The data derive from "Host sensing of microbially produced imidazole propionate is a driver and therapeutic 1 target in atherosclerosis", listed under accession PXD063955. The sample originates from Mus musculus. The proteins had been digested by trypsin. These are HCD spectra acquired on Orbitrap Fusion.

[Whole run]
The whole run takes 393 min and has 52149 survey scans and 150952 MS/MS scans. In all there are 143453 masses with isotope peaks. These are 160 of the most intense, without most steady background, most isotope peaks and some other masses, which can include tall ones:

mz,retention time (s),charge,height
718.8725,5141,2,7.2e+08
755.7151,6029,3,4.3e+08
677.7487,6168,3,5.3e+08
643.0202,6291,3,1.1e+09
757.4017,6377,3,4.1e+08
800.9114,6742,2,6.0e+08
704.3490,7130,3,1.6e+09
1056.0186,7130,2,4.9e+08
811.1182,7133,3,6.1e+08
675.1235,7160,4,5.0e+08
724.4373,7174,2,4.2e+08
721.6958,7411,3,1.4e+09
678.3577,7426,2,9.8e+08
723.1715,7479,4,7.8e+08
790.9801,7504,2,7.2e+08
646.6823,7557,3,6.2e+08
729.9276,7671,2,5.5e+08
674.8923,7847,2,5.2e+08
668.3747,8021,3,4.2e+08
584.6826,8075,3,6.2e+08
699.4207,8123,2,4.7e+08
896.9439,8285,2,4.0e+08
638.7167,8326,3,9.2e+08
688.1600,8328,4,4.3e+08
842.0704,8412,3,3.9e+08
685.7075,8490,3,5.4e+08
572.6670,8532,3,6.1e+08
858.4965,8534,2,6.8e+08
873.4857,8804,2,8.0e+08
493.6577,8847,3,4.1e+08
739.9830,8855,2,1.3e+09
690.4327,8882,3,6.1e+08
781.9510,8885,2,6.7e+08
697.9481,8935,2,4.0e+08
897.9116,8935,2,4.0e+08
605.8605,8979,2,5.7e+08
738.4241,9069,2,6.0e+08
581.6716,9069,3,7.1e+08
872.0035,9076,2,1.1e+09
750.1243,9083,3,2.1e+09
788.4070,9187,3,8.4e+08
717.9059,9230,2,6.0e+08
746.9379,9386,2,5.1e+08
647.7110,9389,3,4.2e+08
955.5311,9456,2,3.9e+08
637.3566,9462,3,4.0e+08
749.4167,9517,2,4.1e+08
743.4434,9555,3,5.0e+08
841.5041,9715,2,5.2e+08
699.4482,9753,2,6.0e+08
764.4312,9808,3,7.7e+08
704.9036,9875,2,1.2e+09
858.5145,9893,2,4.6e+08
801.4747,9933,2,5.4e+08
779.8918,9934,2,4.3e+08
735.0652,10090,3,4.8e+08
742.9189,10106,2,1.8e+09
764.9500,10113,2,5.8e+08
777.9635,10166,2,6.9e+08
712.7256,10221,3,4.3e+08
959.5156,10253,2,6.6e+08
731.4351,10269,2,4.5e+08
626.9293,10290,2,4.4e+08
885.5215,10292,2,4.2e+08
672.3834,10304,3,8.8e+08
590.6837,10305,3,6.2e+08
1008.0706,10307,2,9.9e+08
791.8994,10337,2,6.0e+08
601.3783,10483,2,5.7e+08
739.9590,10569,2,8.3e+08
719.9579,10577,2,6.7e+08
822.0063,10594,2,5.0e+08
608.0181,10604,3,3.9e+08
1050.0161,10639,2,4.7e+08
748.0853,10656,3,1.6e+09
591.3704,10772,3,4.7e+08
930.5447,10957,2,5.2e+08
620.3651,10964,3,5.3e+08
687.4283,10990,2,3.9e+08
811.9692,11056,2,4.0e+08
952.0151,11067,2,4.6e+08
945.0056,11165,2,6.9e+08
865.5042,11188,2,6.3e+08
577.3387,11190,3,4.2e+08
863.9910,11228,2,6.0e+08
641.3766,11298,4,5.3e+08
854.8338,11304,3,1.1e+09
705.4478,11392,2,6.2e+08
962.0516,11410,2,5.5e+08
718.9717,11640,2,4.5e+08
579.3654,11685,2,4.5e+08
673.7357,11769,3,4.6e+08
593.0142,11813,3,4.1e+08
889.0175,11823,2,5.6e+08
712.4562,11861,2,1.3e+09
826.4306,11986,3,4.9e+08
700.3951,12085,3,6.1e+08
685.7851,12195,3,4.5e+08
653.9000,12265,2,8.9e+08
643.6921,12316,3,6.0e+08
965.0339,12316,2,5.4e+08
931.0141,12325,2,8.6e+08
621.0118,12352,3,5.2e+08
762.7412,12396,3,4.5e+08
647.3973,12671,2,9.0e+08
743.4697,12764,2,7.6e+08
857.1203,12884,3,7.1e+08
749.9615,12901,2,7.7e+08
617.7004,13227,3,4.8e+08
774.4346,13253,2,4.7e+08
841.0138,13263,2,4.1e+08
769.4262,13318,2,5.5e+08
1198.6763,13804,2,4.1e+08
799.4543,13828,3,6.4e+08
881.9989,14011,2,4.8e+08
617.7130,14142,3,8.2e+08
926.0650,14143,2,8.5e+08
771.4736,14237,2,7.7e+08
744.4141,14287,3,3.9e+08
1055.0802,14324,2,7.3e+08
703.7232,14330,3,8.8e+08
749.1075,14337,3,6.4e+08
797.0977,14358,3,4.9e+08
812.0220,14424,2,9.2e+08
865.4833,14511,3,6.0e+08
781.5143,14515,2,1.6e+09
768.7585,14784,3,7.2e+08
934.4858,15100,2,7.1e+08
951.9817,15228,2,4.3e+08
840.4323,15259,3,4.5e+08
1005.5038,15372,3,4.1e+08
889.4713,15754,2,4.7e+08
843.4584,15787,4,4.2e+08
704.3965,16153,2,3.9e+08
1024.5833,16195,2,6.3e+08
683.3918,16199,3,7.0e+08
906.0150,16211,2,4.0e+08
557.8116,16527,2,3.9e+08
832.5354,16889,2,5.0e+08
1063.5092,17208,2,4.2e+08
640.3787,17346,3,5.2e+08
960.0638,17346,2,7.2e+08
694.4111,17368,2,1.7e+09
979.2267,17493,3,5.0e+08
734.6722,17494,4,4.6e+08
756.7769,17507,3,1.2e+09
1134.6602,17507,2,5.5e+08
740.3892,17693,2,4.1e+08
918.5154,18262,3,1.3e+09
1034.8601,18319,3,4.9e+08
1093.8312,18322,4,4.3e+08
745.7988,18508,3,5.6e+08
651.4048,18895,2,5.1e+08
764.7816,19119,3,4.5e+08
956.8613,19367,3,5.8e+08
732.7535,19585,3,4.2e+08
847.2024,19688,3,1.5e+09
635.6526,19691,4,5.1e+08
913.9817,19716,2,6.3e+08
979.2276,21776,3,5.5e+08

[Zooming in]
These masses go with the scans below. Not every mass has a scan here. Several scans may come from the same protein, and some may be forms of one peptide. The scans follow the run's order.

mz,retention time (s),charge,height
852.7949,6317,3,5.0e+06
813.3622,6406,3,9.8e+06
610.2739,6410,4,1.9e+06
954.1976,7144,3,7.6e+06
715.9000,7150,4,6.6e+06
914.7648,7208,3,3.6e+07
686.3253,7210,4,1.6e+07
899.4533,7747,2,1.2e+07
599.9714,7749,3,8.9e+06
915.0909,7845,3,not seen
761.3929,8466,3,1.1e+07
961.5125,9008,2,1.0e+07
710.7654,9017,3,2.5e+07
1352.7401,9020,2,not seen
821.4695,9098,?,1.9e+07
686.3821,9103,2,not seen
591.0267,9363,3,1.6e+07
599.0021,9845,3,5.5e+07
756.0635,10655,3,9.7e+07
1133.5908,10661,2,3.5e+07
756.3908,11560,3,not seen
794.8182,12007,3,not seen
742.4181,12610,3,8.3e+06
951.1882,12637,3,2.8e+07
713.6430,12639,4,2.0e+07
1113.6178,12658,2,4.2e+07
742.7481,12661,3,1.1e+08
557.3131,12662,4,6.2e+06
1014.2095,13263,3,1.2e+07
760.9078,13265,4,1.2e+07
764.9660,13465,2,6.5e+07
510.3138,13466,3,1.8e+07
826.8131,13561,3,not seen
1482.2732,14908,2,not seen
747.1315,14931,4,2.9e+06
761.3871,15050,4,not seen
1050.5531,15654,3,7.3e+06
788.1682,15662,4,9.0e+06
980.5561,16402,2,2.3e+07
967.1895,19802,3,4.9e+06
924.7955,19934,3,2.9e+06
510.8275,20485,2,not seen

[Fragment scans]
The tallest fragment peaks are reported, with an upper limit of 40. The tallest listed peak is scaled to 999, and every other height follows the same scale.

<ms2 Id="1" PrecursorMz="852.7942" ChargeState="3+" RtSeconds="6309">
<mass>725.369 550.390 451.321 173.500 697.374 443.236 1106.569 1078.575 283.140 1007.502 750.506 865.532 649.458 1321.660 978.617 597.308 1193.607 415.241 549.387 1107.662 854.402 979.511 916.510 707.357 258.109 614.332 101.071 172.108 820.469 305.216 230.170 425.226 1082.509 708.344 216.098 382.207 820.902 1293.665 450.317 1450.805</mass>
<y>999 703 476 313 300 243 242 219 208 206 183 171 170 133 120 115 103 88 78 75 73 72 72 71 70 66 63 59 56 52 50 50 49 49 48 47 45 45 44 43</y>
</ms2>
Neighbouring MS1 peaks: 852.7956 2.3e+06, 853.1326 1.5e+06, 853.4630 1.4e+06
Suggested sequence: RGAGTPGQPGQVSQQELDTVVK[TMTpro]
Conf.: 99%
From: Protein ERGIC-53 (Lman1, Q9D0F3)
Fragment ions: Imm-Q at 101.07, SQ internal at 216.10, QE internal at 258.11, PGQ internal at 283.14, cleaved tag at 305.22, PGQV internal at 382.21, a5 at 415.24, b5-H2O at 425.23, b5 at 443.24, y1 at 451.32, y2 at 550.39, b7 at 597.31, y3 at 649.46, a8 at 697.37, b8-H2O at 707.36, b8-NH3 at 708.34, b8 at 725.37, y4 at 750.51, y5 at 865.53, y14²⁺ at 916.51, y6 at 978.62, a11 at 979.51, b11 at 1007.50, a12 at 1078.58, b12 at 1106.57, y7 at 1107.66, b13 at 1193.61, a14 at 1293.67, b14 at 1321.66, y10 at 1450.81

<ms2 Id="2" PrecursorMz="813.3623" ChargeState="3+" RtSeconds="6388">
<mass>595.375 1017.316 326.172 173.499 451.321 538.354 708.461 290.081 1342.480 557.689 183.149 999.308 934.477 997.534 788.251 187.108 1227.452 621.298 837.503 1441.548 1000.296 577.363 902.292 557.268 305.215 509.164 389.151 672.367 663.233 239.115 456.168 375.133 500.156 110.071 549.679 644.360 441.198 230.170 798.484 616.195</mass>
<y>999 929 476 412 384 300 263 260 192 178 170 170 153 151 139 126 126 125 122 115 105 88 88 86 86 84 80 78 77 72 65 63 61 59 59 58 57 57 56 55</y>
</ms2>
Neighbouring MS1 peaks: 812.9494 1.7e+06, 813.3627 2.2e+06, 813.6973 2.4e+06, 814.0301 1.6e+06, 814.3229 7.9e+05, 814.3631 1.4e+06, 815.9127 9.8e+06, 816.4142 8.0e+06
Suggested sequence: HTGC[Carbamidomethyl]C[Carbamidomethyl]GDNDPIDVC[Carbamidomethyl]EIGSK[TMTpro]
Conf.: 99%
From: Inorganic pyrophosphatase (Ppa1, Q9D819)
Fragment ions: Imm-H at 110.07, b2 at 239.12, C[Carbamidomethyl]E internal at 290.08, cleaved tag at 305.22, DPI internal at 326.17, DVC[Carbamidomethyl] internal at 375.13, VC[Carbamidomethyl]E internal at 389.15, DPID internal at 441.20, y1 at 451.32, b4 at 456.17, b9-H2O²⁺ at 500.16, b9²⁺ at 509.16, y2 at 538.35, b10²⁺ at 557.69, y3-H2O at 577.36, y3 at 595.38, b5 at 616.20, b12-NH3²⁺ at 663.23, y4 at 708.46, b7 at 788.25, y5 at 837.50, b8 at 902.29, y6 at 997.53, b9-H2O at 999.31, b9-NH3 at 1000.30, b9 at 1017.32, b11 at 1227.45, b12 at 1342.48, b13 at 1441.55

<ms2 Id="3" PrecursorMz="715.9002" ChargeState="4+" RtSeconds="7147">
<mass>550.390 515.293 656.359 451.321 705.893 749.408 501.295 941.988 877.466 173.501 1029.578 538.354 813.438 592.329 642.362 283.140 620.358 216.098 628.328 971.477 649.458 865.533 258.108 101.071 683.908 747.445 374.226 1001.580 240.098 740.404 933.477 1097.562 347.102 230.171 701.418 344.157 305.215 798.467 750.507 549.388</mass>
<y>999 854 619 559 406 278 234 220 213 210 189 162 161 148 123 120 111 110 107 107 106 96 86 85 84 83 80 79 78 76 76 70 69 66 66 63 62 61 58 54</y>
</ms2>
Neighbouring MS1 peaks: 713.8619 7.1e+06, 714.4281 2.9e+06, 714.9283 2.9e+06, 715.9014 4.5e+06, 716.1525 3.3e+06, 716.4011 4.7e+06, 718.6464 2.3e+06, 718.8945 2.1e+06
Relative to scan 1, the neutral mass is about 304.21 Da heavier. The peaks in common include that scan's y1, y2, y3, y4 and y5. Shifted by that mass: scan 1's b5 to 747.45, b8 to 1029.58.
Suggested sequence: [TMTpro]-RGAGTPGQPGQVSQQELDTVVK[TMTpro]
Conf.: 99%
From: Protein ERGIC-53 (Lman1, Q9D0F3)
Fragment ions: Imm-Q at 101.07, SQ internal at 216.10, QE-H2O internal at 240.10, QE internal at 258.11, PGQ internal at 283.14, cleaved tag at 305.22, SQQ internal at 344.16, b5²⁺ at 374.23, y1 at 451.32, b8²⁺ at 515.29, y2 at 550.39, b10²⁺ at 592.33, y3 at 649.46, b11²⁺ at 656.36, b12²⁺ at 705.89, b13-H2O²⁺ at 740.40, b5 at 747.45, b13²⁺ at 749.41, y4 at 750.51, b14²⁺ at 813.44, y5 at 865.53, b15²⁺ at 877.47, b16-NH3²⁺ at 933.48, b16²⁺ at 941.99, a8 at 1001.58, b8 at 1029.58, b19-H2O²⁺ at 1097.56

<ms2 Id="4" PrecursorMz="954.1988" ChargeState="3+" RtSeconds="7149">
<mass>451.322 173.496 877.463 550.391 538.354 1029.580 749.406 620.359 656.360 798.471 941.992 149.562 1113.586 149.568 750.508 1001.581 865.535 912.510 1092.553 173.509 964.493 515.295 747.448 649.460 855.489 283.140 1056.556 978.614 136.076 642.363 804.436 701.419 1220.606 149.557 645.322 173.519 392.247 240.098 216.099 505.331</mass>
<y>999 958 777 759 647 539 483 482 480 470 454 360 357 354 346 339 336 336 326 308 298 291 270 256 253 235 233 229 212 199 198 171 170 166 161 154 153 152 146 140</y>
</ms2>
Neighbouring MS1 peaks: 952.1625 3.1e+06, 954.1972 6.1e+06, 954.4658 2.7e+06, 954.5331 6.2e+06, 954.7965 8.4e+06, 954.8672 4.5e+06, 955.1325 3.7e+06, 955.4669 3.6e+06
The same neutral mass as scan 3, in a different charge state and at about the same time. Shared peaks include that scan's b13²⁺, b15²⁺, b16²⁺, y1, y2, y3, y4 and y5.
Suggested sequence: [TMTpro]-RGAGTPGQPGQVSQQELDTVVK[TMTpro]
Conf.: 99%
From: Protein ERGIC-53 (Lman1, Q9D0F3)
Fragment ions: SQ internal at 216.10, PGQ internal at 283.14, y1 at 451.32, b8²⁺ at 515.30, y2 at 550.39, y3 at 649.46, b11²⁺ at 656.36, b5 at 747.45, b13²⁺ at 749.41, y4 at 750.51, b14-H2O²⁺ at 804.44, y5 at 865.54, b15²⁺ at 877.46, b16²⁺ at 941.99, y6 at 978.61, a8 at 1001.58, b8 at 1029.58

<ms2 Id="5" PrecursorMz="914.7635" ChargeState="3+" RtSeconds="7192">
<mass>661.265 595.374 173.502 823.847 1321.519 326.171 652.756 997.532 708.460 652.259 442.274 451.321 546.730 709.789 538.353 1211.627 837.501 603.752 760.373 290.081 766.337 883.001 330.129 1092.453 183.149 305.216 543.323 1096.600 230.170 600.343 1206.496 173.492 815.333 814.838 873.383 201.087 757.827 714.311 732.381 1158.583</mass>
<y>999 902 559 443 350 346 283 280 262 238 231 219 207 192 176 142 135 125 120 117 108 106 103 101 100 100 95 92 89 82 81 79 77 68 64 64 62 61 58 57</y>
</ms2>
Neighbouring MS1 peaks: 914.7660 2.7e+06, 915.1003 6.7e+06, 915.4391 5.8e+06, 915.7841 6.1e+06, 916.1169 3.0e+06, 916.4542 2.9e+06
Relative to scan 2, this peptide measures about 304.20 Da heavier. The peaks in common include that scan's y1, y2, y3, y4, y5 and y6. Shifted by that mass: that scan's b2 to 543.32, b4 to 760.37, b7 to 1092.45, b8 to 1206.50, b9 to 1321.52.
Suggested sequence: [TMTpro]-HTGC[Carbamidomethyl]C[Carbamidomethyl]GDNDPIDVC[Carbamidomethyl]EIGSK[TMTpro]
Conf.: 99%
From: Inorganic pyrophosphatase (Ppa1, Q9D819)
Fragment ions: C[Carbamidomethyl]E internal at 290.08, cleaved tag at 305.22, DPI internal at 326.17, b1 at 442.27, y1 at 451.32, y2 at 538.35, b2 at 543.32, b7²⁺ at 546.73, y3 at 595.37, b3 at 600.34, b8²⁺ at 603.75, b9-H2O²⁺ at 652.26, b9-NH3²⁺ at 652.76, b9²⁺ at 661.27, y4 at 708.46, b10²⁺ at 709.79, PIDVC[Carbamidomethyl]E internal at 714.31, a4 at 732.38, b11-NH3²⁺ at 757.83, b4 at 760.37, b11²⁺ at 766.34, b12-H2O²⁺ at 814.84, b12-NH3²⁺ at 815.33, b12²⁺ at 823.85, y5 at 837.50, b13²⁺ at 873.38, y6 at 997.53, b7 at 1092.45, y7 at 1096.60, b8 at 1206.50, y8 at 1211.63, b9 at 1321.52

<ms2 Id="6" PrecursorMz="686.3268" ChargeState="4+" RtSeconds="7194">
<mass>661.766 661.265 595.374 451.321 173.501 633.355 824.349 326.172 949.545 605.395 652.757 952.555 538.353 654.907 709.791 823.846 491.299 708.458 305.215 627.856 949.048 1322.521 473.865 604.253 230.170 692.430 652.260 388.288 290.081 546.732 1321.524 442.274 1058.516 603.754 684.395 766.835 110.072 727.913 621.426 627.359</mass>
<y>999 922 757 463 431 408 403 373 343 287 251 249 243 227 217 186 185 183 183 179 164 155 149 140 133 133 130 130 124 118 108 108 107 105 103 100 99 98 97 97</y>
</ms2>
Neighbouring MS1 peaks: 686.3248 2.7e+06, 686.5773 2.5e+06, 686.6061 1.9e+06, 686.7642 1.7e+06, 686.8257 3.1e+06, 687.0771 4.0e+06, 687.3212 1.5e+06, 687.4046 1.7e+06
The same neutral mass as scan 5, in a different charge state and at about the same time. Shared peaks include that scan's b9, b9²⁺, b10²⁺, b12²⁺, y1, y2, y3 and y4.
Suggested sequence: [TMTpro]-HTGC[Carbamidomethyl]C[Carbamidomethyl]GDNDPIDVC[Carbamidomethyl]EIGSK[TMTpro]
Conf.: 99%
From: Inorganic pyrophosphatase (Ppa1, Q9D819)
Fragment ions: Imm-H at 110.07, cleaved tag at 305.22, DPI internal at 326.17, b1 at 442.27, y1 at 451.32, y2 at 538.35, b7²⁺ at 546.73, y3 at 595.37, b8²⁺ at 603.75, b8²⁺ iso1 at 604.25, b9-H2O²⁺ at 652.26, b9-NH3²⁺ at 652.76, b9²⁺ at 661.27, b9²⁺ iso1 at 661.77, y4 at 708.46, b10²⁺ at 709.79, b12²⁺ at 823.85, b9 at 1321.52, b9 iso1 at 1322.52

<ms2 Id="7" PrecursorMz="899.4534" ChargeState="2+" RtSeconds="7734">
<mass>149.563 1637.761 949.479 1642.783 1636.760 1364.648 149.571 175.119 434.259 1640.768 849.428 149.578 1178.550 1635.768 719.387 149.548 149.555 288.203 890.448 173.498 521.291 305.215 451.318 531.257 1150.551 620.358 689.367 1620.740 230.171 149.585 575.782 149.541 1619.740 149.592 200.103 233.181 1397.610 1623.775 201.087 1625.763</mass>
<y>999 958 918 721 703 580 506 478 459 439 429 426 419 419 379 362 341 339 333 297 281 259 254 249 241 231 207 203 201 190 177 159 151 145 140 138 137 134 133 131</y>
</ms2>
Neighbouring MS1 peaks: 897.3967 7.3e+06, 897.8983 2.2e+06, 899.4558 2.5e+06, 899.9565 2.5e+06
Suggested sequence: [TMTpro]-ESVGGDTEAMASALR
Conf.: 99%
From: Mannose-6-phosphate isomerase (Mpi, Q924M7)
Fragment ions: y1 at 175.12, y2 at 288.20, cleaved tag at 305.22, b1 at 434.26, b2 at 521.29, b3 at 620.36, y7 at 719.39, b6 at 849.43, parent-H2O²⁺ at 890.45, y9 at 949.48, b9 at 1150.55, y12 at 1178.55, y14 at 1364.65, b14 at 1623.78

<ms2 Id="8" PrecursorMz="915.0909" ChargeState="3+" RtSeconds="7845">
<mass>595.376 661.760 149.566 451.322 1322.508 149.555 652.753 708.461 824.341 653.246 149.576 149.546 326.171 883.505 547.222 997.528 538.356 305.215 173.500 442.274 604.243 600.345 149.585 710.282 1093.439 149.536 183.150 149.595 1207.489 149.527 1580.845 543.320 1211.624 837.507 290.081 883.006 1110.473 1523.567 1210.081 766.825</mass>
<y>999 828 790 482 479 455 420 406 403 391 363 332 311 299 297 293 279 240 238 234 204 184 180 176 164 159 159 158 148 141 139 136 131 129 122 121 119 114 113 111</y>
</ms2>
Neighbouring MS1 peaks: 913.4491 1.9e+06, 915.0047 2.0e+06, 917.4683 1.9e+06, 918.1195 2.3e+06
Suggested sequence: not identified

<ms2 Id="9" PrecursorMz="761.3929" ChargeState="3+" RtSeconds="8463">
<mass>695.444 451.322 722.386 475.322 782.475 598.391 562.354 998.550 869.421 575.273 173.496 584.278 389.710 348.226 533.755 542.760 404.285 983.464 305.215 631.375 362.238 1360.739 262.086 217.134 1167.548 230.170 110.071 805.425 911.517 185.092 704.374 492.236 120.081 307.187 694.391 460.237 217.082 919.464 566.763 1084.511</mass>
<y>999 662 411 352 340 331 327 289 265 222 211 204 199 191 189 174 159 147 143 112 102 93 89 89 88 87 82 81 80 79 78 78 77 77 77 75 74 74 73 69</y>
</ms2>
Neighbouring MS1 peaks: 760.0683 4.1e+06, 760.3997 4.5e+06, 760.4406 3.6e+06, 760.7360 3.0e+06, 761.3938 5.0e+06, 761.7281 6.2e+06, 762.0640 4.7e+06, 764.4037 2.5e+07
Suggested sequence: [TMTpro]-GISC[Carbamidomethyl]M[Oxidation]NTTVSESPFK[TMTpro]
Conf.: 99%
From: Inorganic pyrophosphatase (Ppa1, Q9D819)
Fragment ions: Imm-F at 120.08, SP internal at 185.09, SE internal at 217.08, M[Oxidation]N internal at 262.09, cleaved tag at 305.22, y3²⁺ at 348.23, b1 at 362.24, y1 at 451.32, b2 at 475.32, b3 at 562.35, y2 at 598.39, a4 at 694.39, y3 at 695.44, b4-H2O at 704.37, b4 at 722.39, y4 at 782.48, b5-CH4SO at 805.43, b5 at 869.42, y5 at 911.52, b6-CH4SO at 919.46, b6 at 983.46, y6 at 998.55, b7 at 1084.51, b8-H2O at 1167.55

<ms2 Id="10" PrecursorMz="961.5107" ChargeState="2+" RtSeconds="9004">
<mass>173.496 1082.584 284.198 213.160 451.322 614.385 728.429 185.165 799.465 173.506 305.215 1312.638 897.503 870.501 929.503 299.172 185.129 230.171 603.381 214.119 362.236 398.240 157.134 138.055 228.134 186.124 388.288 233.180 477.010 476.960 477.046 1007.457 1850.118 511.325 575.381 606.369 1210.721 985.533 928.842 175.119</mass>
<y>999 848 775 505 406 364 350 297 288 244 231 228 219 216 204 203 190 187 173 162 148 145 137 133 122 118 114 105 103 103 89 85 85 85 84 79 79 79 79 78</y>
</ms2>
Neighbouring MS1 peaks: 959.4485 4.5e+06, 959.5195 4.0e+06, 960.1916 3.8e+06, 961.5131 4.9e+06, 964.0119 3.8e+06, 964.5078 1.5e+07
Suggested sequence: VIAINVDDPDAANYK[TMTpro]
Conf.: 99%
From: Inorganic pyrophosphatase (Ppa1, Q9D819)
Fragment ions: IA-CO internal at 157.13, IA internal at 185.13, a2 at 185.17, NV-CO internal at 186.12, b2 at 213.16, NV internal at 214.12, IN internal at 228.13, b3 at 284.20, AIN internal at 299.17, cleaved tag at 305.22, AINV internal at 398.24, y1 at 451.32, b5 at 511.33, y2 at 614.39, y3 at 728.43, y4 at 799.47, y5 at 870.50, y6 at 985.53, y7 at 1082.58, y9 at 1312.64

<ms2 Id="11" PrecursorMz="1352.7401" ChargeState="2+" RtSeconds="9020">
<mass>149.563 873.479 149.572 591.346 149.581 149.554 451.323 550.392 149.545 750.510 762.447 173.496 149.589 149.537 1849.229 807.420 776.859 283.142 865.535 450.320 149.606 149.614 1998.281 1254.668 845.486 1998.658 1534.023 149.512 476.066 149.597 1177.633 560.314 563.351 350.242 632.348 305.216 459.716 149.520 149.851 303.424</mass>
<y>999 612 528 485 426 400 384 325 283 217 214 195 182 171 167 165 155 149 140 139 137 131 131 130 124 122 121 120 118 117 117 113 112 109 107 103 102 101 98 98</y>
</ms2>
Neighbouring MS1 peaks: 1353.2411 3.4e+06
Relative to scan 1, this peptide measures about 148.10 Da heavier. Recurring here: scan 1's y1, y2, y4 and y5. Moved by the same mass: that scan's b5 to 591.35 (b4 here), b8 to 873.48 (b7 here).
Suggested sequence: [TMTpro]-GAGTPGQPGQVSQQELDTVVK[TMTpro]
Conf.: 90%
From: Protein ERGIC-53 (Lman1, Q9D0F3)
Fragment ions: PGQ internal at 283.14, cleaved tag at 305.22, y1 at 451.32, y2 at 550.39, a4 at 563.35, b4 at 591.35, y4 at 750.51, a7 at 845.49, y5 at 865.54, b7 at 873.48

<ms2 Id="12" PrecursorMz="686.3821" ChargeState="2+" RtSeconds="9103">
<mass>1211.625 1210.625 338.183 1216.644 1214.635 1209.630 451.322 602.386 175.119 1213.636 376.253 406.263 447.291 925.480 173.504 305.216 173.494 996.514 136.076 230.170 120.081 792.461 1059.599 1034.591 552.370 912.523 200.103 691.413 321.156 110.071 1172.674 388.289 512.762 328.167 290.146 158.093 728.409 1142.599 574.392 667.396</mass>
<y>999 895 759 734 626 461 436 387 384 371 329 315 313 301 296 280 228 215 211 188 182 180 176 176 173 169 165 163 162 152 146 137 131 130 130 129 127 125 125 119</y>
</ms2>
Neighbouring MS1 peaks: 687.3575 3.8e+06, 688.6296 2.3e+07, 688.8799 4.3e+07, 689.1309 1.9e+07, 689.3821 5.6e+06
Suggested sequence: [TMTpro]-AAPFTLEYR
Conf.: 99%
From: Inorganic pyrophosphatase (Ppa1, Q9D819)
Fragment ions: Imm-F at 120.08, Imm-Y at 136.08, y1-NH3 at 158.09, y1 at 175.12, cleaved tag at 305.22, y2-NH3 at 321.16, y2 at 338.18, b1 at 376.25, b2 at 447.29, b4 at 691.41, b5 at 792.46, y7 at 925.48, y8 at 996.51, b7 at 1034.59

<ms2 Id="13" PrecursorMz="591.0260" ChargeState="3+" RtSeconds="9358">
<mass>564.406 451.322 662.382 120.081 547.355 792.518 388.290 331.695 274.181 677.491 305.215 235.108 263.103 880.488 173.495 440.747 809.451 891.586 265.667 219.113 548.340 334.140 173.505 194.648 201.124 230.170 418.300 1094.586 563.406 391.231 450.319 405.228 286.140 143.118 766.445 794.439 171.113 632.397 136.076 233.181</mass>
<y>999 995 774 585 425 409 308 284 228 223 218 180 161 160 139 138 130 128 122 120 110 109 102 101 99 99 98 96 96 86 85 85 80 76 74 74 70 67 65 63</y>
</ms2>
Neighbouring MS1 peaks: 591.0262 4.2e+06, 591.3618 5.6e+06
Suggested sequence: NK[TMTpro]DFAVDIIK[TMTpro]
Conf.: 99%
From: Inorganic pyrophosphatase (Ppa1, Q9D819)
Fragment ions: Imm-F at 120.08, AV-CO internal at 143.12, AV internal at 171.11, FA internal at 219.11, DF-CO internal at 235.11, DF internal at 263.10, b2-NH3²⁺ at 265.67, b2²⁺ at 274.18, AVD internal at 286.14, cleaved tag at 305.22, b3²⁺ at 331.70, DFA internal at 334.14, b4²⁺ at 405.23, b5²⁺ at 440.75, y1 at 451.32, b2 at 547.36, K[TMTpro]D internal at 548.34, y2 at 564.41, b3 at 662.38, y3 at 677.49, K[TMTpro]DFA internal at 766.45, y4 at 792.52, b4 at 809.45, b5 at 880.49, y5 at 891.59, b7 at 1094.59

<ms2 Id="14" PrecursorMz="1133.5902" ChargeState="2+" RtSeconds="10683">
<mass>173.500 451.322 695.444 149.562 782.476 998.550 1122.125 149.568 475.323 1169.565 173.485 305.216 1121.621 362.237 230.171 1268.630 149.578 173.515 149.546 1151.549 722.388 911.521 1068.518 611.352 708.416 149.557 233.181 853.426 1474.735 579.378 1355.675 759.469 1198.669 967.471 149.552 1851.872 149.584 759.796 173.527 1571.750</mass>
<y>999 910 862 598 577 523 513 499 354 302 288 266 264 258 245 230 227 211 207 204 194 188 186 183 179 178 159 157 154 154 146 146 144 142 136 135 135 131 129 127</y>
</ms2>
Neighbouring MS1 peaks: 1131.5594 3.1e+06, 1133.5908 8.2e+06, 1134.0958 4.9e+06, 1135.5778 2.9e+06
Against scan 9, this peptide measures about 15.99 Da lighter. The peaks in common include scan 9's b1, b2, b4, y1, y3, y4, y5 and y6. Shifted by that mass: that scan's b5 to 853.43, b6 to 967.47, b7 to 1068.52.
Suggested sequence: [TMTpro]-GISC[Carbamidomethyl]MNTTVSESPFK[TMTpro]
Conf.: 99%
From: Inorganic pyrophosphatase (Ppa1, Q9D819)
Fragment ions: cleaved tag at 305.22, b1 at 362.24, y1 at 451.32, b2 at 475.32, y3 at 695.44, b4 at 722.39, y4 at 782.48, b5 at 853.43, y5 at 911.52, b6 at 967.47, y6 at 998.55, b7 at 1068.52, b8-H2O at 1151.55, b8 at 1169.57, y8 at 1198.67, b9 at 1268.63, b10 at 1355.68, b12 at 1571.75

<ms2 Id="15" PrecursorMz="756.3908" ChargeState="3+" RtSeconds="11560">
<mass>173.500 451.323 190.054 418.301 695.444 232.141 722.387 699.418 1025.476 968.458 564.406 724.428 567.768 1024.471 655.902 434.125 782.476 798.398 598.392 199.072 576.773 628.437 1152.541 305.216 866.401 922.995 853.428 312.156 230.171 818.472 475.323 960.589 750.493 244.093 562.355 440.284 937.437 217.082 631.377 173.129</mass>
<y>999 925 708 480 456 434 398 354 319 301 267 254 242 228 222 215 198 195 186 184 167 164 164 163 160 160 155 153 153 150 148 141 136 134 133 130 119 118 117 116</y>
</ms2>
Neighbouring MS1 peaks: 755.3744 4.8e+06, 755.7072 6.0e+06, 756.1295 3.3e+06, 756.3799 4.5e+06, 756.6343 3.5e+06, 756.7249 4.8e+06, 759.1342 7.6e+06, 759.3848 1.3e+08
Against scan 14, this peptide measures about 0.98 Da heavier. The peaks in common include scan 14's b2, b4, b5, y1, y3 and y4. Moved by the same mass: scan 14's b6 to 968.46.
Suggested sequence: [TMTpro]-GISC[Carbamidomethyl]MN[Deamidated]TTVSESPFK[TMTpro]
Conf.: 98%
From: Inorganic pyrophosphatase (Ppa1, Q9D819)
Fragment ions: cleaved tag at 305.22, y1 at 451.32, b2 at 475.32, b3 at 562.36, y2 at 598.39, y3 at 695.44, b4 at 722.39, y4 at 782.48, b5 at 853.43, b6 at 968.46, b8-H2O at 1152.54

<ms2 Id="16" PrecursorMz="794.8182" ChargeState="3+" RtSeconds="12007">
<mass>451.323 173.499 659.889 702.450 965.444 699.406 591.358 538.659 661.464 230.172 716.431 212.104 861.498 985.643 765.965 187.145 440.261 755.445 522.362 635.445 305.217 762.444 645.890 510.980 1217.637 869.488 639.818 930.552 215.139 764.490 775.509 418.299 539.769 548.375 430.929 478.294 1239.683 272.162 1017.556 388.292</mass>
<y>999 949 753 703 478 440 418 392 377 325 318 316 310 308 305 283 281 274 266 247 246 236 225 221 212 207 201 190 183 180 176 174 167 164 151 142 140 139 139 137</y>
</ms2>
Suggested sequence: [TMTpro]-MEIATK[TMTpro]DPLNPIK[TMTpro]
Conf.: 45%
From: Inorganic pyrophosphatase (Ppa1, Q9D819), if the peptide is right
Fragment ions: cleaved tag at 305.22, y1 at 451.32, y3 at 661.46, b7²⁺ at 699.41, y4 at 775.51, b10²⁺ at 861.50, y6 at 985.64

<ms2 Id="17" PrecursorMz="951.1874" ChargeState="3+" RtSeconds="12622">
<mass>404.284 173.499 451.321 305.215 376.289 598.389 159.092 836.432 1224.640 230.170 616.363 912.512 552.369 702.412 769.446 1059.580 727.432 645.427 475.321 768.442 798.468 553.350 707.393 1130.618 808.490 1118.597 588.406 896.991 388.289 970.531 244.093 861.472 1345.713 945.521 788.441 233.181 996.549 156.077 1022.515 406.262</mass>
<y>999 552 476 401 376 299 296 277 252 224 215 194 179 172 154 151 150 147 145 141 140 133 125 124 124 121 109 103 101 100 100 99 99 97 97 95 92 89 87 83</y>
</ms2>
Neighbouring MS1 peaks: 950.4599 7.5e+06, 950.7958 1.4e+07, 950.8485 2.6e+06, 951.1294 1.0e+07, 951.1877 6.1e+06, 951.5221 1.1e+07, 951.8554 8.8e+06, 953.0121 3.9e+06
Suggested sequence: [TMTpro]-VPDGK[TMTpro]PENEFAFNAEFK[TMTpro]
Conf.: 99%
From: Inorganic pyrophosphatase (Ppa1, Q9D819)
Fragment ions: EN internal at 244.09, cleaved tag at 305.22, a1 at 376.29, b1 at 404.28, y1 at 451.32, b5²⁺ at 553.35, y2 at 598.39, b3 at 616.36, PDGK[TMTpro] internal at 702.41, y3 at 727.43, y4 at 798.47, b10²⁺ at 861.47, b11²⁺ at 896.99, y5 at 912.51, b12²⁺ at 970.53, y6 at 1059.58, y14²⁺ at 1118.60, y7 at 1130.62, y16²⁺ at 1224.64
Another precursor seems to contribute: [TMTpro]-TATEEWGTEDWNEDLSETK[TMTpro]/3 at m/z 950.46, with y2 at 552.37, b4 at 707.39, y4 at 768.44, b5 at 836.43, y6 at 996.55, b6 at 1022.52

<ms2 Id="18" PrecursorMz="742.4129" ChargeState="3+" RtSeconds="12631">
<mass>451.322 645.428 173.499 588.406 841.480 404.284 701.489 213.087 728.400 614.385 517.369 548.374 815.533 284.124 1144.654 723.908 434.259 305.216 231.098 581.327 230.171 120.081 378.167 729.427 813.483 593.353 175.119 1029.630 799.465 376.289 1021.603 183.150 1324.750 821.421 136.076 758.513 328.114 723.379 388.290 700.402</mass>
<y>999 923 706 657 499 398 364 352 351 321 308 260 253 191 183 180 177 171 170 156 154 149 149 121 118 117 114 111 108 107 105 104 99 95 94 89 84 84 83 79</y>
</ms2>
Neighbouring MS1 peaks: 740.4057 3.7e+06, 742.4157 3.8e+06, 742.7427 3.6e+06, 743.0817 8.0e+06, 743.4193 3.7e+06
Suggested sequence: [TMTpro]-VIAINVNDPDAANYK[TMTpro]
Conf.: 90%
From: a variant or close relative of Inorganic pyrophosphatase (Ppa1, Q9D819)
Fragment ions: Imm-Y at 136.08, PDA internal at 284.12, cleaved tag at 305.22, DPD internal at 328.11, a1 at 376.29, b1 at 404.28, y1 at 451.32, b2 at 517.37, b3 at 588.41, y2 at 614.39, b4 at 701.49, y4 at 799.47, b5 at 815.53

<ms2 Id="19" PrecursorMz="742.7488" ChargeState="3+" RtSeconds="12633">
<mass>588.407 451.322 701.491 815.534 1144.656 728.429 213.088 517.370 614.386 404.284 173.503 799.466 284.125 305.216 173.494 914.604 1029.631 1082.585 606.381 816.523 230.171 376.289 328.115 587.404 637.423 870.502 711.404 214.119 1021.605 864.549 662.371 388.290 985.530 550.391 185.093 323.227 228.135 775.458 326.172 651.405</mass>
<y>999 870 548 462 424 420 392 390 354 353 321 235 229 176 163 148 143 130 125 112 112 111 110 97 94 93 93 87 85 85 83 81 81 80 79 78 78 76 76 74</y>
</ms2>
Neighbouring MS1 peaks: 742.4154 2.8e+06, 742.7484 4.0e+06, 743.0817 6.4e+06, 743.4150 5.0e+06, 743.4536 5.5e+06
Compared with scan 10, this peptide measures about 304.22 Da heavier. Recurring here: scan 10's y1, y2, y3, y4, y5, y6 and y7. Moved by the same mass: that scan's b2 to 517.37, b3 to 588.41, b5 to 815.53.
Suggested sequence: [TMTpro]-VIAINVDDPDAANYK[TMTpro]
Conf.: 99%
From: Inorganic pyrophosphatase (Ppa1, Q9D819)
Fragment ions: DP-CO internal at 185.09, DP internal at 213.09, NV internal at 214.12, IN internal at 228.14, PDA internal at 284.13, cleaved tag at 305.22, DDP internal at 328.12, a1 at 376.29, b1 at 404.28, y1 at 451.32, b2 at 517.37, b3 at 588.41, y2 at 614.39, b4 at 701.49, y3-NH3 at 711.40, y3 at 728.43, y4 at 799.47, b5 at 815.53, y5 at 870.50, b6 at 914.60, y6 at 985.53, b7 at 1029.63, y7 at 1082.59, b8 at 1144.66

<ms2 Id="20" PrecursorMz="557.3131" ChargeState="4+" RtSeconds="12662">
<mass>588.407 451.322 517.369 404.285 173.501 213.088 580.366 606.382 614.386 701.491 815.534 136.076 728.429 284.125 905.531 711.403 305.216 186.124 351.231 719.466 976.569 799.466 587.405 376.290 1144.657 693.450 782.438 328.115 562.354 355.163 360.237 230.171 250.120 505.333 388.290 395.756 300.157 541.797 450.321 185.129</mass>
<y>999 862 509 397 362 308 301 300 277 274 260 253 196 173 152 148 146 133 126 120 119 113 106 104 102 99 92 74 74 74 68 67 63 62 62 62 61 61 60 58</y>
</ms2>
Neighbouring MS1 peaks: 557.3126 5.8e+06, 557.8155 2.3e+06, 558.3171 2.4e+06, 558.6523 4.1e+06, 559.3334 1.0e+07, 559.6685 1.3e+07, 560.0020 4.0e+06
Same neutral mass as scan 19, at another charge and at about the same time. The peaks in common include that scan's b3, b4, b5, b8, y1, y2, y3 and y4.
Suggested sequence: [TMTpro]-VIAINVDDPDAANYK[TMTpro]
Conf.: 99%
From: Inorganic pyrophosphatase (Ppa1, Q9D819)
Fragment ions: Imm-Y at 136.08, IA internal at 185.13, DP internal at 213.09, PDA internal at 284.13, cleaved tag at 305.22, DDP internal at 328.12, PDAA internal at 355.16, a1 at 376.29, b1 at 404.29, y1 at 451.32, b2 at 517.37, y7²⁺ at 541.80, b3 at 588.41, y2 at 614.39, b4 at 701.49, y3-NH3 at 711.40, y3 at 728.43, y4-NH3 at 782.44, y4 at 799.47, b5 at 815.53, b8 at 1144.66

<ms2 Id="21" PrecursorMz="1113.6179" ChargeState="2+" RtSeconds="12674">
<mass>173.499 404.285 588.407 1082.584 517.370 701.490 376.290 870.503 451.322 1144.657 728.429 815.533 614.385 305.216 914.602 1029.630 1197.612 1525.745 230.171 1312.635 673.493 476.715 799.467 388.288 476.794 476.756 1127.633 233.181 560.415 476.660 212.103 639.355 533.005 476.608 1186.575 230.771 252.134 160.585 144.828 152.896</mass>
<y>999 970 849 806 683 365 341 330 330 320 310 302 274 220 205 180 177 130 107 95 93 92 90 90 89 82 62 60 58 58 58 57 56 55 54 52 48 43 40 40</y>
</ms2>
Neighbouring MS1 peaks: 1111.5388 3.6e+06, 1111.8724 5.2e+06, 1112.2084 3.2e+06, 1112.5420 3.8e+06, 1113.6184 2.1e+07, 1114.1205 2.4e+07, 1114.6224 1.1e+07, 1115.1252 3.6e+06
Same neutral mass as scan 20, in a different charge state and at about the same time. Shared peaks include that scan's b3, b4, b5, b8, y1, y2, y3 and y4.
Suggested sequence: [TMTpro]-VIAINVDDPDAANYK[TMTpro]
Conf.: 99%
From: Inorganic pyrophosphatase (Ppa1, Q9D819)
Fragment ions: cleaved tag at 305.22, a1 at 376.29, b1 at 404.29, y1 at 451.32, b2 at 517.37, a3 at 560.42, b3 at 588.41, y2 at 614.39, a4 at 673.49, b4 at 701.49, y3 at 728.43, y4 at 799.47, b5 at 815.53, y5 at 870.50, b6 at 914.60, b7 at 1029.63, y7 at 1082.58, b8-NH3 at 1127.63, b8 at 1144.66, y8 at 1197.61, y9 at 1312.64, y11 at 1525.75

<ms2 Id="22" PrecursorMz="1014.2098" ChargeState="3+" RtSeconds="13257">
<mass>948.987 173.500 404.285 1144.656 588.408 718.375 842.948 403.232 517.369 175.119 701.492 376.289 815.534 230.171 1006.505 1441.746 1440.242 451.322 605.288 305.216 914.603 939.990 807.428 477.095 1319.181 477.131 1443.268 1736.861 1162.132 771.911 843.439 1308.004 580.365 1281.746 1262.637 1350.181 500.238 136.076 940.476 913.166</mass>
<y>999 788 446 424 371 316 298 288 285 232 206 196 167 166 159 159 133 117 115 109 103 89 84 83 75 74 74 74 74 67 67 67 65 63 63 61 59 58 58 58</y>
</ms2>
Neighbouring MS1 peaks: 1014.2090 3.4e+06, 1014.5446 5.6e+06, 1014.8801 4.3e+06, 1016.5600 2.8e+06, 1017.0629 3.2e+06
Against scan 19, this peptide measures about 814.38 Da heavier. Shared peaks include scan 19's b1, b2, b3, b4, b5, b6 and b8.
Suggested sequence: [TMTpro]-VIAINVDDPDAANYK[TMTpro]DISDVER
Conf.: 99%
From: Inorganic pyrophosphatase (Ppa1, Q9D819)
Fragment ions: Imm-Y at 136.08, y1 at 175.12, cleaved tag at 305.22, a1 at 376.29, y3 at 403.23, b1 at 404.29, b2 at 517.37, b3 at 588.41, y5 at 605.29, b4 at 701.49, y6 at 718.38, y10²⁺ at 771.91, y11²⁺ at 807.43, b5 at 815.53, y12²⁺ at 842.95, b6 at 914.60, y14-H2O²⁺ at 939.99, y14-NH3²⁺ at 940.48, y14²⁺ at 948.99, y15²⁺ at 1006.51, b8 at 1144.66, b16²⁺ at 1162.13, y20²⁺ at 1262.64, y21²⁺ at 1319.18

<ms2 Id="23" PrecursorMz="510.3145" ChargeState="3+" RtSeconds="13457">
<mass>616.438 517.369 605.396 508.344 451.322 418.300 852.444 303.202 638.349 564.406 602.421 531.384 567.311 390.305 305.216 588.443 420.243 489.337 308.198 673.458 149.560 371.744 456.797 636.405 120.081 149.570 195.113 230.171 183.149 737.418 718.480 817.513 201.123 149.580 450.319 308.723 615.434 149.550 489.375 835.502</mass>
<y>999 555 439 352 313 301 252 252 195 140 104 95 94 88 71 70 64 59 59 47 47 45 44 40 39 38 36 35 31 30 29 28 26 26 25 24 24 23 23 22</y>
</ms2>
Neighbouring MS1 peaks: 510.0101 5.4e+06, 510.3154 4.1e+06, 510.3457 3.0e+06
Compared with scan 13, this peptide measures about 242.13 Da lighter. Recurring here: scan 13's y1 and y2. Moved by the same mass: that scan's b3 to 420.24 (b1 here), b4 to 567.31 (b2 here), b5 to 638.35 (b3 here), b7 to 852.44 (b5 here).
Suggested sequence: [TMTpro]-DFAVDIIK[TMTpro]
Conf.: 99%
From: Inorganic pyrophosphatase (Ppa1, Q9D819)
Fragment ions: Imm-F at 120.08, cleaved tag at 305.22, b1 at 420.24, y1 at 451.32, y2 at 564.41, b2 at 567.31, b3 at 638.35, b4 at 737.42, b5 at 852.44

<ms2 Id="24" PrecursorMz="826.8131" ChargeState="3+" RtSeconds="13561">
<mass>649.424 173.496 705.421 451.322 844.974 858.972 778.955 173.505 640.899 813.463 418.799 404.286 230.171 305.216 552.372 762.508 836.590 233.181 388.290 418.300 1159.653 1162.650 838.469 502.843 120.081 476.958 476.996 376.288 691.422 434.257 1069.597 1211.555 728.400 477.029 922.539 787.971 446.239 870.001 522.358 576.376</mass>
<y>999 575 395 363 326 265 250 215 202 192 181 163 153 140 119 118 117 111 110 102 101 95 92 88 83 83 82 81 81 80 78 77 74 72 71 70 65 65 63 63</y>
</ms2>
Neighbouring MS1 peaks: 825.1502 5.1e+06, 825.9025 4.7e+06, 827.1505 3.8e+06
Suggested sequence: [TMTpro]-VK[TMTpro]PAFEEFC[Carbamidomethyl]LPTK[TMTpro]
Conf.: 99%
From: Uridine-cytidine kinase 1 (Uck1, P52623) (or a close relative)
Fragment ions: Imm-F at 120.08, cleaved tag at 305.22, a1 at 376.29, b1 at 404.29, b2²⁺ at 418.80, y1 at 451.32, b4²⁺ at 502.84, y2 at 552.37, b5²⁺ at 576.38, b6²⁺ at 640.90, y3 at 649.42, b7²⁺ at 705.42, y4 at 762.51, b8²⁺ at 778.96, b2 at 836.59, b9²⁺ at 858.97, y5 at 922.54

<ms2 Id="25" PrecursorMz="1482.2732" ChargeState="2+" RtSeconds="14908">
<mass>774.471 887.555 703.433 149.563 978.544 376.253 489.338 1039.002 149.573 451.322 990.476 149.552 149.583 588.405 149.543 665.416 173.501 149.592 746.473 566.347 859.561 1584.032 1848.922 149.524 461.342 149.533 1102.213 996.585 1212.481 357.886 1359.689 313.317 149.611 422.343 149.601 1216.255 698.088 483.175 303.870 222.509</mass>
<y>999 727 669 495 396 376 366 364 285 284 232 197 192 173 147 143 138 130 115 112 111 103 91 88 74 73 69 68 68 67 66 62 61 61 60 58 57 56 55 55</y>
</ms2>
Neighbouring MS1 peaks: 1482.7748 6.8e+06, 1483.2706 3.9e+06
Suggested sequence: [TMTpro]-AIVDALPPPC[Carbamidomethyl]ESAC[Carbamidomethyl]SLPTDVDK[TMTpro]
Conf.: 99%
From: Inorganic pyrophosphatase (Ppa1, Q9D819)
Fragment ions: b1 at 376.25, y1 at 451.32, a2 at 461.34, b2 at 489.34, y2 at 566.35, b3 at 588.41, y3 at 665.42, b4 at 703.43, a5 at 746.47, b5 at 774.47, a6 at 859.56, b6 at 887.56, y6 at 978.54, y15²⁺ at 990.48, y16²⁺ at 1039.00

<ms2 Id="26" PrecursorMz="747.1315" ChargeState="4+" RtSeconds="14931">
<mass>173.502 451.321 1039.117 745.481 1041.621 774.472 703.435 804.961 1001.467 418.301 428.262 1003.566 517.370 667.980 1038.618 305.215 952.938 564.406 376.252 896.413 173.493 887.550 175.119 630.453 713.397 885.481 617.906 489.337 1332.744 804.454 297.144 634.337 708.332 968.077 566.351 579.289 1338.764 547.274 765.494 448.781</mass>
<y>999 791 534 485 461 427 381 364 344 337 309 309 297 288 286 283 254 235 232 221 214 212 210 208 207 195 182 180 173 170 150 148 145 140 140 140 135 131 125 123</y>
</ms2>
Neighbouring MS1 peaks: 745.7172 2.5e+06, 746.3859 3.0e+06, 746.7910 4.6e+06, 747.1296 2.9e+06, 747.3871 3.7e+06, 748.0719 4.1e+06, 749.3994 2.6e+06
Suggested sequence: [TMTpro]-AIVDALPPPC[Carbamidomethyl]ESAC[Carbamidomethyl]SLPTDVDK[TMTpro] with a sodium ion in place of a proton (+21.982 Da); the site is not settled
Conf.: 40%
From: Inorganic pyrophosphatase (Ppa1, Q9D819), if the peptide is right
Fragment ions: cleaved tag at 305.22, b1 at 376.25, y1 at 451.32, b2 at 489.34, y2 at 566.35, b4 at 703.44, b5 at 774.47, b6 at 887.55, y14²⁺ at 952.94, y15²⁺ at 1001.47

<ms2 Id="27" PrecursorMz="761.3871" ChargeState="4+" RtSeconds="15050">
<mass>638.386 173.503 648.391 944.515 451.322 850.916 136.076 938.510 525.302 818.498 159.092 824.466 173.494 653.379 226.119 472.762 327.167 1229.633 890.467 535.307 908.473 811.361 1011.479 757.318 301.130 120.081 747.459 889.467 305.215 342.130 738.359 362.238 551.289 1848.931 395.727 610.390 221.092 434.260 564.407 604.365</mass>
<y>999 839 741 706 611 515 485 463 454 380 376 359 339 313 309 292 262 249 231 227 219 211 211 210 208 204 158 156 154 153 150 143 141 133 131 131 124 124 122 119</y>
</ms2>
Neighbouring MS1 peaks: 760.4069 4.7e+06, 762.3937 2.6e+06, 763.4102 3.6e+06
Suggested sequence: [TMTpro]-GYIWNYGAIPQTWEDPGHSDK[TMTpro]
Conf.: 99%
From: Inorganic pyrophosphatase (Ppa1, Q9D819)
Fragment ions: Imm-Y at 136.08, Imm-W at 159.09, YG internal at 221.09, PQ internal at 226.12, WN internal at 301.13, cleaved tag at 305.22, PQT internal at 327.17, EDP internal at 342.13, b1 at 362.24, y4²⁺ at 395.73, y1 at 451.32, y6²⁺ at 472.76, b2 at 525.30, a3 at 610.39, b3 at 638.39, y3 at 653.38, y10²⁺ at 738.36, PQTWED internal at 757.32, b4 at 824.47, y12²⁺ at 850.92, b5 at 938.51, y6 at 944.52, b8 at 1229.63

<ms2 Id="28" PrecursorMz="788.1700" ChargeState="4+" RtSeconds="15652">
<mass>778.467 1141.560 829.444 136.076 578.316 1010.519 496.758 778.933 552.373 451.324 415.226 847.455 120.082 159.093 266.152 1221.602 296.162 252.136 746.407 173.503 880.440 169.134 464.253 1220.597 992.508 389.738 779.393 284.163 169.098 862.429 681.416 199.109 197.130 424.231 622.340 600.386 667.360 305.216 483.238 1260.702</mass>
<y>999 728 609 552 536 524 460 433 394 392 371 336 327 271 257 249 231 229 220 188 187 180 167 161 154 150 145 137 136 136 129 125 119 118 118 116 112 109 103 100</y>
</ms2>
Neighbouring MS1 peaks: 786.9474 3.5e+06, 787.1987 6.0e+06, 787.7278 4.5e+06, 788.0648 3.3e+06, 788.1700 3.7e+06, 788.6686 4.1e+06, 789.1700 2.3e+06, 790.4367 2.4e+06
Suggested sequence: [TMTpro]-GSEPATYMPVSVAPPTPAWQPETK[TMTpro]
Conf.: 90%
From: La-related protein 1 (Larp1, Q6ZQ58)
Fragment ions: Imm-Y at 136.08, Imm-W at 159.09, PA internal at 169.10, PV-CO internal at 169.13, PV internal at 197.13, PT internal at 199.11, APP internal at 266.15, PVS internal at 284.16, PPT internal at 296.16, cleaved tag at 305.22, y4²⁺ at 389.74, y1 at 451.32, PPTPA internal at 464.25, PAWQ internal at 483.24, y2 at 552.37, b3 at 578.32, y8-NH3²⁺ at 622.34, y3 at 681.42, b5 at 746.41, y4 at 778.47, b6-H2O at 829.44, b6 at 847.46, b7-H2O at 992.51, b7 at 1010.52, b8 at 1141.56, b9-H2O at 1220.60, y8 at 1260.70

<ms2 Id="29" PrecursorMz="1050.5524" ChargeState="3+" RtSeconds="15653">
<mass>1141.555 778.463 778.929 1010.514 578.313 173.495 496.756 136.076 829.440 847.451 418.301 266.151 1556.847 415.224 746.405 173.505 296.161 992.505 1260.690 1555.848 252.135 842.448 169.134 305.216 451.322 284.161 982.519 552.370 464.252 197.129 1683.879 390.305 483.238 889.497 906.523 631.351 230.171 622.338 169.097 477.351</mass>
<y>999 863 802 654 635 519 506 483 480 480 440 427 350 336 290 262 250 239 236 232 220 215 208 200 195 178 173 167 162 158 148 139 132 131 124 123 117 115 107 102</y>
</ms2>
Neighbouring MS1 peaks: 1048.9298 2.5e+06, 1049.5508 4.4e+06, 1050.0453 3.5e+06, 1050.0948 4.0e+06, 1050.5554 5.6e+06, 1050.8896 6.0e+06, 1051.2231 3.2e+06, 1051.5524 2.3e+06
Same neutral mass as scan 28, at another charge and at about the same time. The peaks in common include that scan's b5, b6, b7, b8, y1, y2, y4 and y8.
Suggested sequence: [TMTpro]-GSEPATYMPVSVAPPTPAWQPETK[TMTpro]
Conf.: 90%
From: La-related protein 1 (Larp1, Q6ZQ58)
Fragment ions: Imm-Y at 136.08, PA internal at 169.10, PV-CO internal at 169.13, PV internal at 197.13, APP internal at 266.15, PVS internal at 284.16, PPT internal at 296.16, cleaved tag at 305.22, y1 at 451.32, PPTPA internal at 464.25, PAWQ internal at 483.24, y2 at 552.37, b3 at 578.31, y8-NH3²⁺ at 622.34, b5 at 746.41, y4 at 778.46, b6-H2O at 829.44, b6 at 847.45, y5-NH3 at 889.50, y5 at 906.52, a7 at 982.52, b7-H2O at 992.51, b7 at 1010.51, b8 at 1141.56, y8 at 1260.69, y11 at 1555.85, y11 iso1 at 1556.85

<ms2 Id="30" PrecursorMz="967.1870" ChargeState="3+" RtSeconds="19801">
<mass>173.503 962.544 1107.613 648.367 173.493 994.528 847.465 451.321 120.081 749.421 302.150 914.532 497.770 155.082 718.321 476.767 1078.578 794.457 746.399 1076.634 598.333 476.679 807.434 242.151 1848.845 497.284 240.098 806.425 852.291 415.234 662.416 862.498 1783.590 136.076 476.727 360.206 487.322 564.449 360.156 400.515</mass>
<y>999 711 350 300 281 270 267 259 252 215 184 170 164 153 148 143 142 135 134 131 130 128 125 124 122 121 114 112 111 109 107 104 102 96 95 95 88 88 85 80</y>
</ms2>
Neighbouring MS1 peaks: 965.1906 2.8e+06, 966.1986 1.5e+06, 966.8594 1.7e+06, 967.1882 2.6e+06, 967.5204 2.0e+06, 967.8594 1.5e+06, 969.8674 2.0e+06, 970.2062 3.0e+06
Suggested sequence: [TMTpro]-TGANAQFLPGFLMGDLPAPVTPQPR
Conf.: 90%
From: Nucleoporin NUP35 (Nup35, Q8R4R6)
Fragment ions: Imm-F at 120.08, PGF internal at 302.15, FLPG internal at 415.23, y4 at 497.28, y5 at 598.33, b4 at 648.37, y14²⁺ at 746.40, y7 at 794.46, b6 at 847.47, y9 at 962.54, b7 at 994.53, b8 at 1107.61

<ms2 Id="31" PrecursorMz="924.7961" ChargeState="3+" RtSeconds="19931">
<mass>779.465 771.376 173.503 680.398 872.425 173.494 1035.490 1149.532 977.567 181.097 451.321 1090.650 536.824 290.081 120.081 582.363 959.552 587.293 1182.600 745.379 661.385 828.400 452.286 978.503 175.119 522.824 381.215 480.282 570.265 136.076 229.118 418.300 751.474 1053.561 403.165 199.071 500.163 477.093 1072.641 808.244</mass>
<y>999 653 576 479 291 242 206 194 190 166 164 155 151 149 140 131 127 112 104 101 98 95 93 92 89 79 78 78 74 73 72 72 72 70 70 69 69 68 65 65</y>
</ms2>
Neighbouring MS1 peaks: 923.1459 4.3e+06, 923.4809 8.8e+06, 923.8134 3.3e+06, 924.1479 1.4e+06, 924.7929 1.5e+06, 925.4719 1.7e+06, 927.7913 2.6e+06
Suggested sequence: [TMTpro]-FIDVPTLC[Carbamidomethyl]EMLNYTPSPSNNR
Conf.: 99%
From: Mannose-6-phosphate isomerase (Mpi, Q924M7)
Fragment ions: Imm-F at 120.08, Imm-Y at 136.08, y1 at 175.12, ID internal at 229.12, C[Carbamidomethyl]E internal at 290.08, LC[Carbamidomethyl]E internal at 403.17, b1 at 452.29, y5-NH3 at 570.27, y5 at 587.29, b3 at 680.40, a4 at 751.47, y7 at 771.38, b4 at 779.47, y8 at 872.43, b6-H2O at 959.55, b6 at 977.57, y9 at 1035.49, b7-H2O at 1072.64, b7 at 1090.65, y10 at 1149.53

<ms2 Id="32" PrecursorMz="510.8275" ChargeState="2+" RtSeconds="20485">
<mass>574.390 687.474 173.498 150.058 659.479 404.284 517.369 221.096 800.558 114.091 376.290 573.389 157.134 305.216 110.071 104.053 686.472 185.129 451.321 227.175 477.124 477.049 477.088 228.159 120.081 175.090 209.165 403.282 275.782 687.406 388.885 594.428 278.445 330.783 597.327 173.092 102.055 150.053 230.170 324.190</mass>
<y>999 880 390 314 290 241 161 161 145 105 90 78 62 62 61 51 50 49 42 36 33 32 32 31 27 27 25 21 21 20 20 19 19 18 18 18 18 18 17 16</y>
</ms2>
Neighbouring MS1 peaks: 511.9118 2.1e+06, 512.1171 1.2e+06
Suggested sequence: [TMTpro]-VLGILAM
Conf.: 99%
From: Inorganic pyrophosphatase (Ppa1, Q9D819)
Fragment ions: Imm-M at 104.05, y1 at 150.06, LA-CO internal at 157.13, LA internal at 185.13, y2 at 221.10, IL internal at 227.18, cleaved tag at 305.22, a1 at 376.29, b1 at 404.28, b2 at 517.37, b3 at 574.39, a4 at 659.48, b4 at 687.47, b5 at 800.56

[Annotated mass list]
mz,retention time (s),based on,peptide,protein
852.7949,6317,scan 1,RGAGTPGQPGQVSQQELDTVVK[TMTpro],Lman1
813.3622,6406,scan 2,HTGC[Carbamidomethyl]C[Carbamidomethyl]GDNDPIDVC[Carbamidomethyl]EIGSK[TMTpro],Ppa1
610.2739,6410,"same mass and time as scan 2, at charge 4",HTGC[Carbamidomethyl]C[Carbamidomethyl]GDNDPIDVC[Carbamidomethyl]EIGSK[TMTpro],Ppa1
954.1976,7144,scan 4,[TMTpro]-RGAGTPGQPGQVSQQELDTVVK[TMTpro],Lman1
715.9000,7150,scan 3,[TMTpro]-RGAGTPGQPGQVSQQELDTVVK[TMTpro],Lman1
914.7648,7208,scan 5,[TMTpro]-HTGC[Carbamidomethyl]C[Carbamidomethyl]GDNDPIDVC[Carbamidomethyl]EIGSK[TMTpro],Ppa1
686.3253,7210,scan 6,[TMTpro]-HTGC[Carbamidomethyl]C[Carbamidomethyl]GDNDPIDVC[Carbamidomethyl]EIGSK[TMTpro],Ppa1
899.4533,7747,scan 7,[TMTpro]-ESVGGDTEAMASALR,Mpi
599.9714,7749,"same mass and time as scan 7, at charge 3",[TMTpro]-ESVGGDTEAMASALR,Mpi
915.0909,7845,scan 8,unlabelled,-
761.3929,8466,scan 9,[TMTpro]-GISC[Carbamidomethyl]M[Oxidation]NTTVSESPFK[TMTpro],Ppa1
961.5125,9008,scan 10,VIAINVDDPDAANYK[TMTpro],Ppa1
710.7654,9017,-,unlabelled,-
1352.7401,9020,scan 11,[TMTpro]-GAGTPGQPGQVSQQELDTVVK[TMTpro],Lman1
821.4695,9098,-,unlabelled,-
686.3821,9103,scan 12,[TMTpro]-AAPFTLEYR,Ppa1
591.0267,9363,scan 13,NK[TMTpro]DFAVDIIK[TMTpro],Ppa1
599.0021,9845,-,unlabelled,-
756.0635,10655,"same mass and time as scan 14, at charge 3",[TMTpro]-GISC[Carbamidomethyl]MNTTVSESPFK[TMTpro],Ppa1
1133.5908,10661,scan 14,[TMTpro]-GISC[Carbamidomethyl]MNTTVSESPFK[TMTpro],Ppa1
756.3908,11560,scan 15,[TMTpro]-GISC[Carbamidomethyl]MN[Deamidated]TTVSESPFK[TMTpro],Ppa1
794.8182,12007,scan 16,[TMTpro]-MEIATK[TMTpro]DPLNPIK[TMTpro] (only a guess),"Ppa1, if the peptide is right"
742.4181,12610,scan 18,[TMTpro]-VIAINVNDPDAANYK[TMTpro],a variant or close relative of Ppa1
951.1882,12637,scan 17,[TMTpro]-VPDGK[TMTpro]PENEFAFNAEFK[TMTpro],Ppa1
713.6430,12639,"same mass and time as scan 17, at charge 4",[TMTpro]-VPDGK[TMTpro]PENEFAFNAEFK[TMTpro],Ppa1
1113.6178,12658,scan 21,[TMTpro]-VIAINVDDPDAANYK[TMTpro],Ppa1
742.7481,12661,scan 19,[TMTpro]-VIAINVDDPDAANYK[TMTpro],Ppa1
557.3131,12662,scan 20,[TMTpro]-VIAINVDDPDAANYK[TMTpro],Ppa1
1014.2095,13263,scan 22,[TMTpro]-VIAINVDDPDAANYK[TMTpro]DISDVER,Ppa1
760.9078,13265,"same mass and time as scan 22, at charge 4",[TMTpro]-VIAINVDDPDAANYK[TMTpro]DISDVER,Ppa1
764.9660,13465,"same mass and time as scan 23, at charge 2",[TMTpro]-DFAVDIIK[TMTpro],Ppa1
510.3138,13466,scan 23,[TMTpro]-DFAVDIIK[TMTpro],Ppa1
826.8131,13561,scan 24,[TMTpro]-VK[TMTpro]PAFEEFC[Carbamidomethyl]LPTK[TMTpro],Uck1 (or a close relative)
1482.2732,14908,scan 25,[TMTpro]-AIVDALPPPC[Carbamidomethyl]ESAC[Carbamidomethyl]SLPTDVDK[TMTpro],Ppa1
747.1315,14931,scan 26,[TMTpro]-AIVDALPPPC[Carbamidomethyl]ESAC[Carbamidomethyl]SLPTDVDK[TMTpro] with a sodium ion in place of a proton (+21.982 Da) (unlocalised) (only a guess),"Ppa1, if the peptide is right"
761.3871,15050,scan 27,[TMTpro]-GYIWNYGAIPQTWEDPGHSDK[TMTpro],Ppa1
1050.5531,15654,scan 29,[TMTpro]-GSEPATYMPVSVAPPTPAWQPETK[TMTpro],Larp1
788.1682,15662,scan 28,[TMTpro]-GSEPATYMPVSVAPPTPAWQPETK[TMTpro],Larp1
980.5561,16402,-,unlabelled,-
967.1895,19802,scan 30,[TMTpro]-TGANAQFLPGFLMGDLPAPVTPQPR,Nup35
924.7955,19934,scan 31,[TMTpro]-FIDVPTLC[Carbamidomethyl]EMLNYTPSPSNNR,Mpi
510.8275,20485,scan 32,[TMTpro]-VLGILAM,Ppa1

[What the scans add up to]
- Scans 1, 3, 4 and 11: 2 peptides of Protein ERGIC-53 (Lman1, Q9D0F3). These scans cover residues 381-402 of its 517 residues.
- Scans 2, 5, 6, 9, 10, 12, 13, 14, 15, 17, 18, 19, 20, 21, 22, 23, 25, 27 and 32: 12 peptides of Inorganic pyrophosphatase (Ppa1, Q9D819) or of its close relatives. Scans 16 and 26 may belong here too.
- Scans 7 and 31: 2 peptides of Mannose-6-phosphate isomerase (Mpi, Q924M7). These scans cover residues 181-195 and 302-322 of its 423 residues.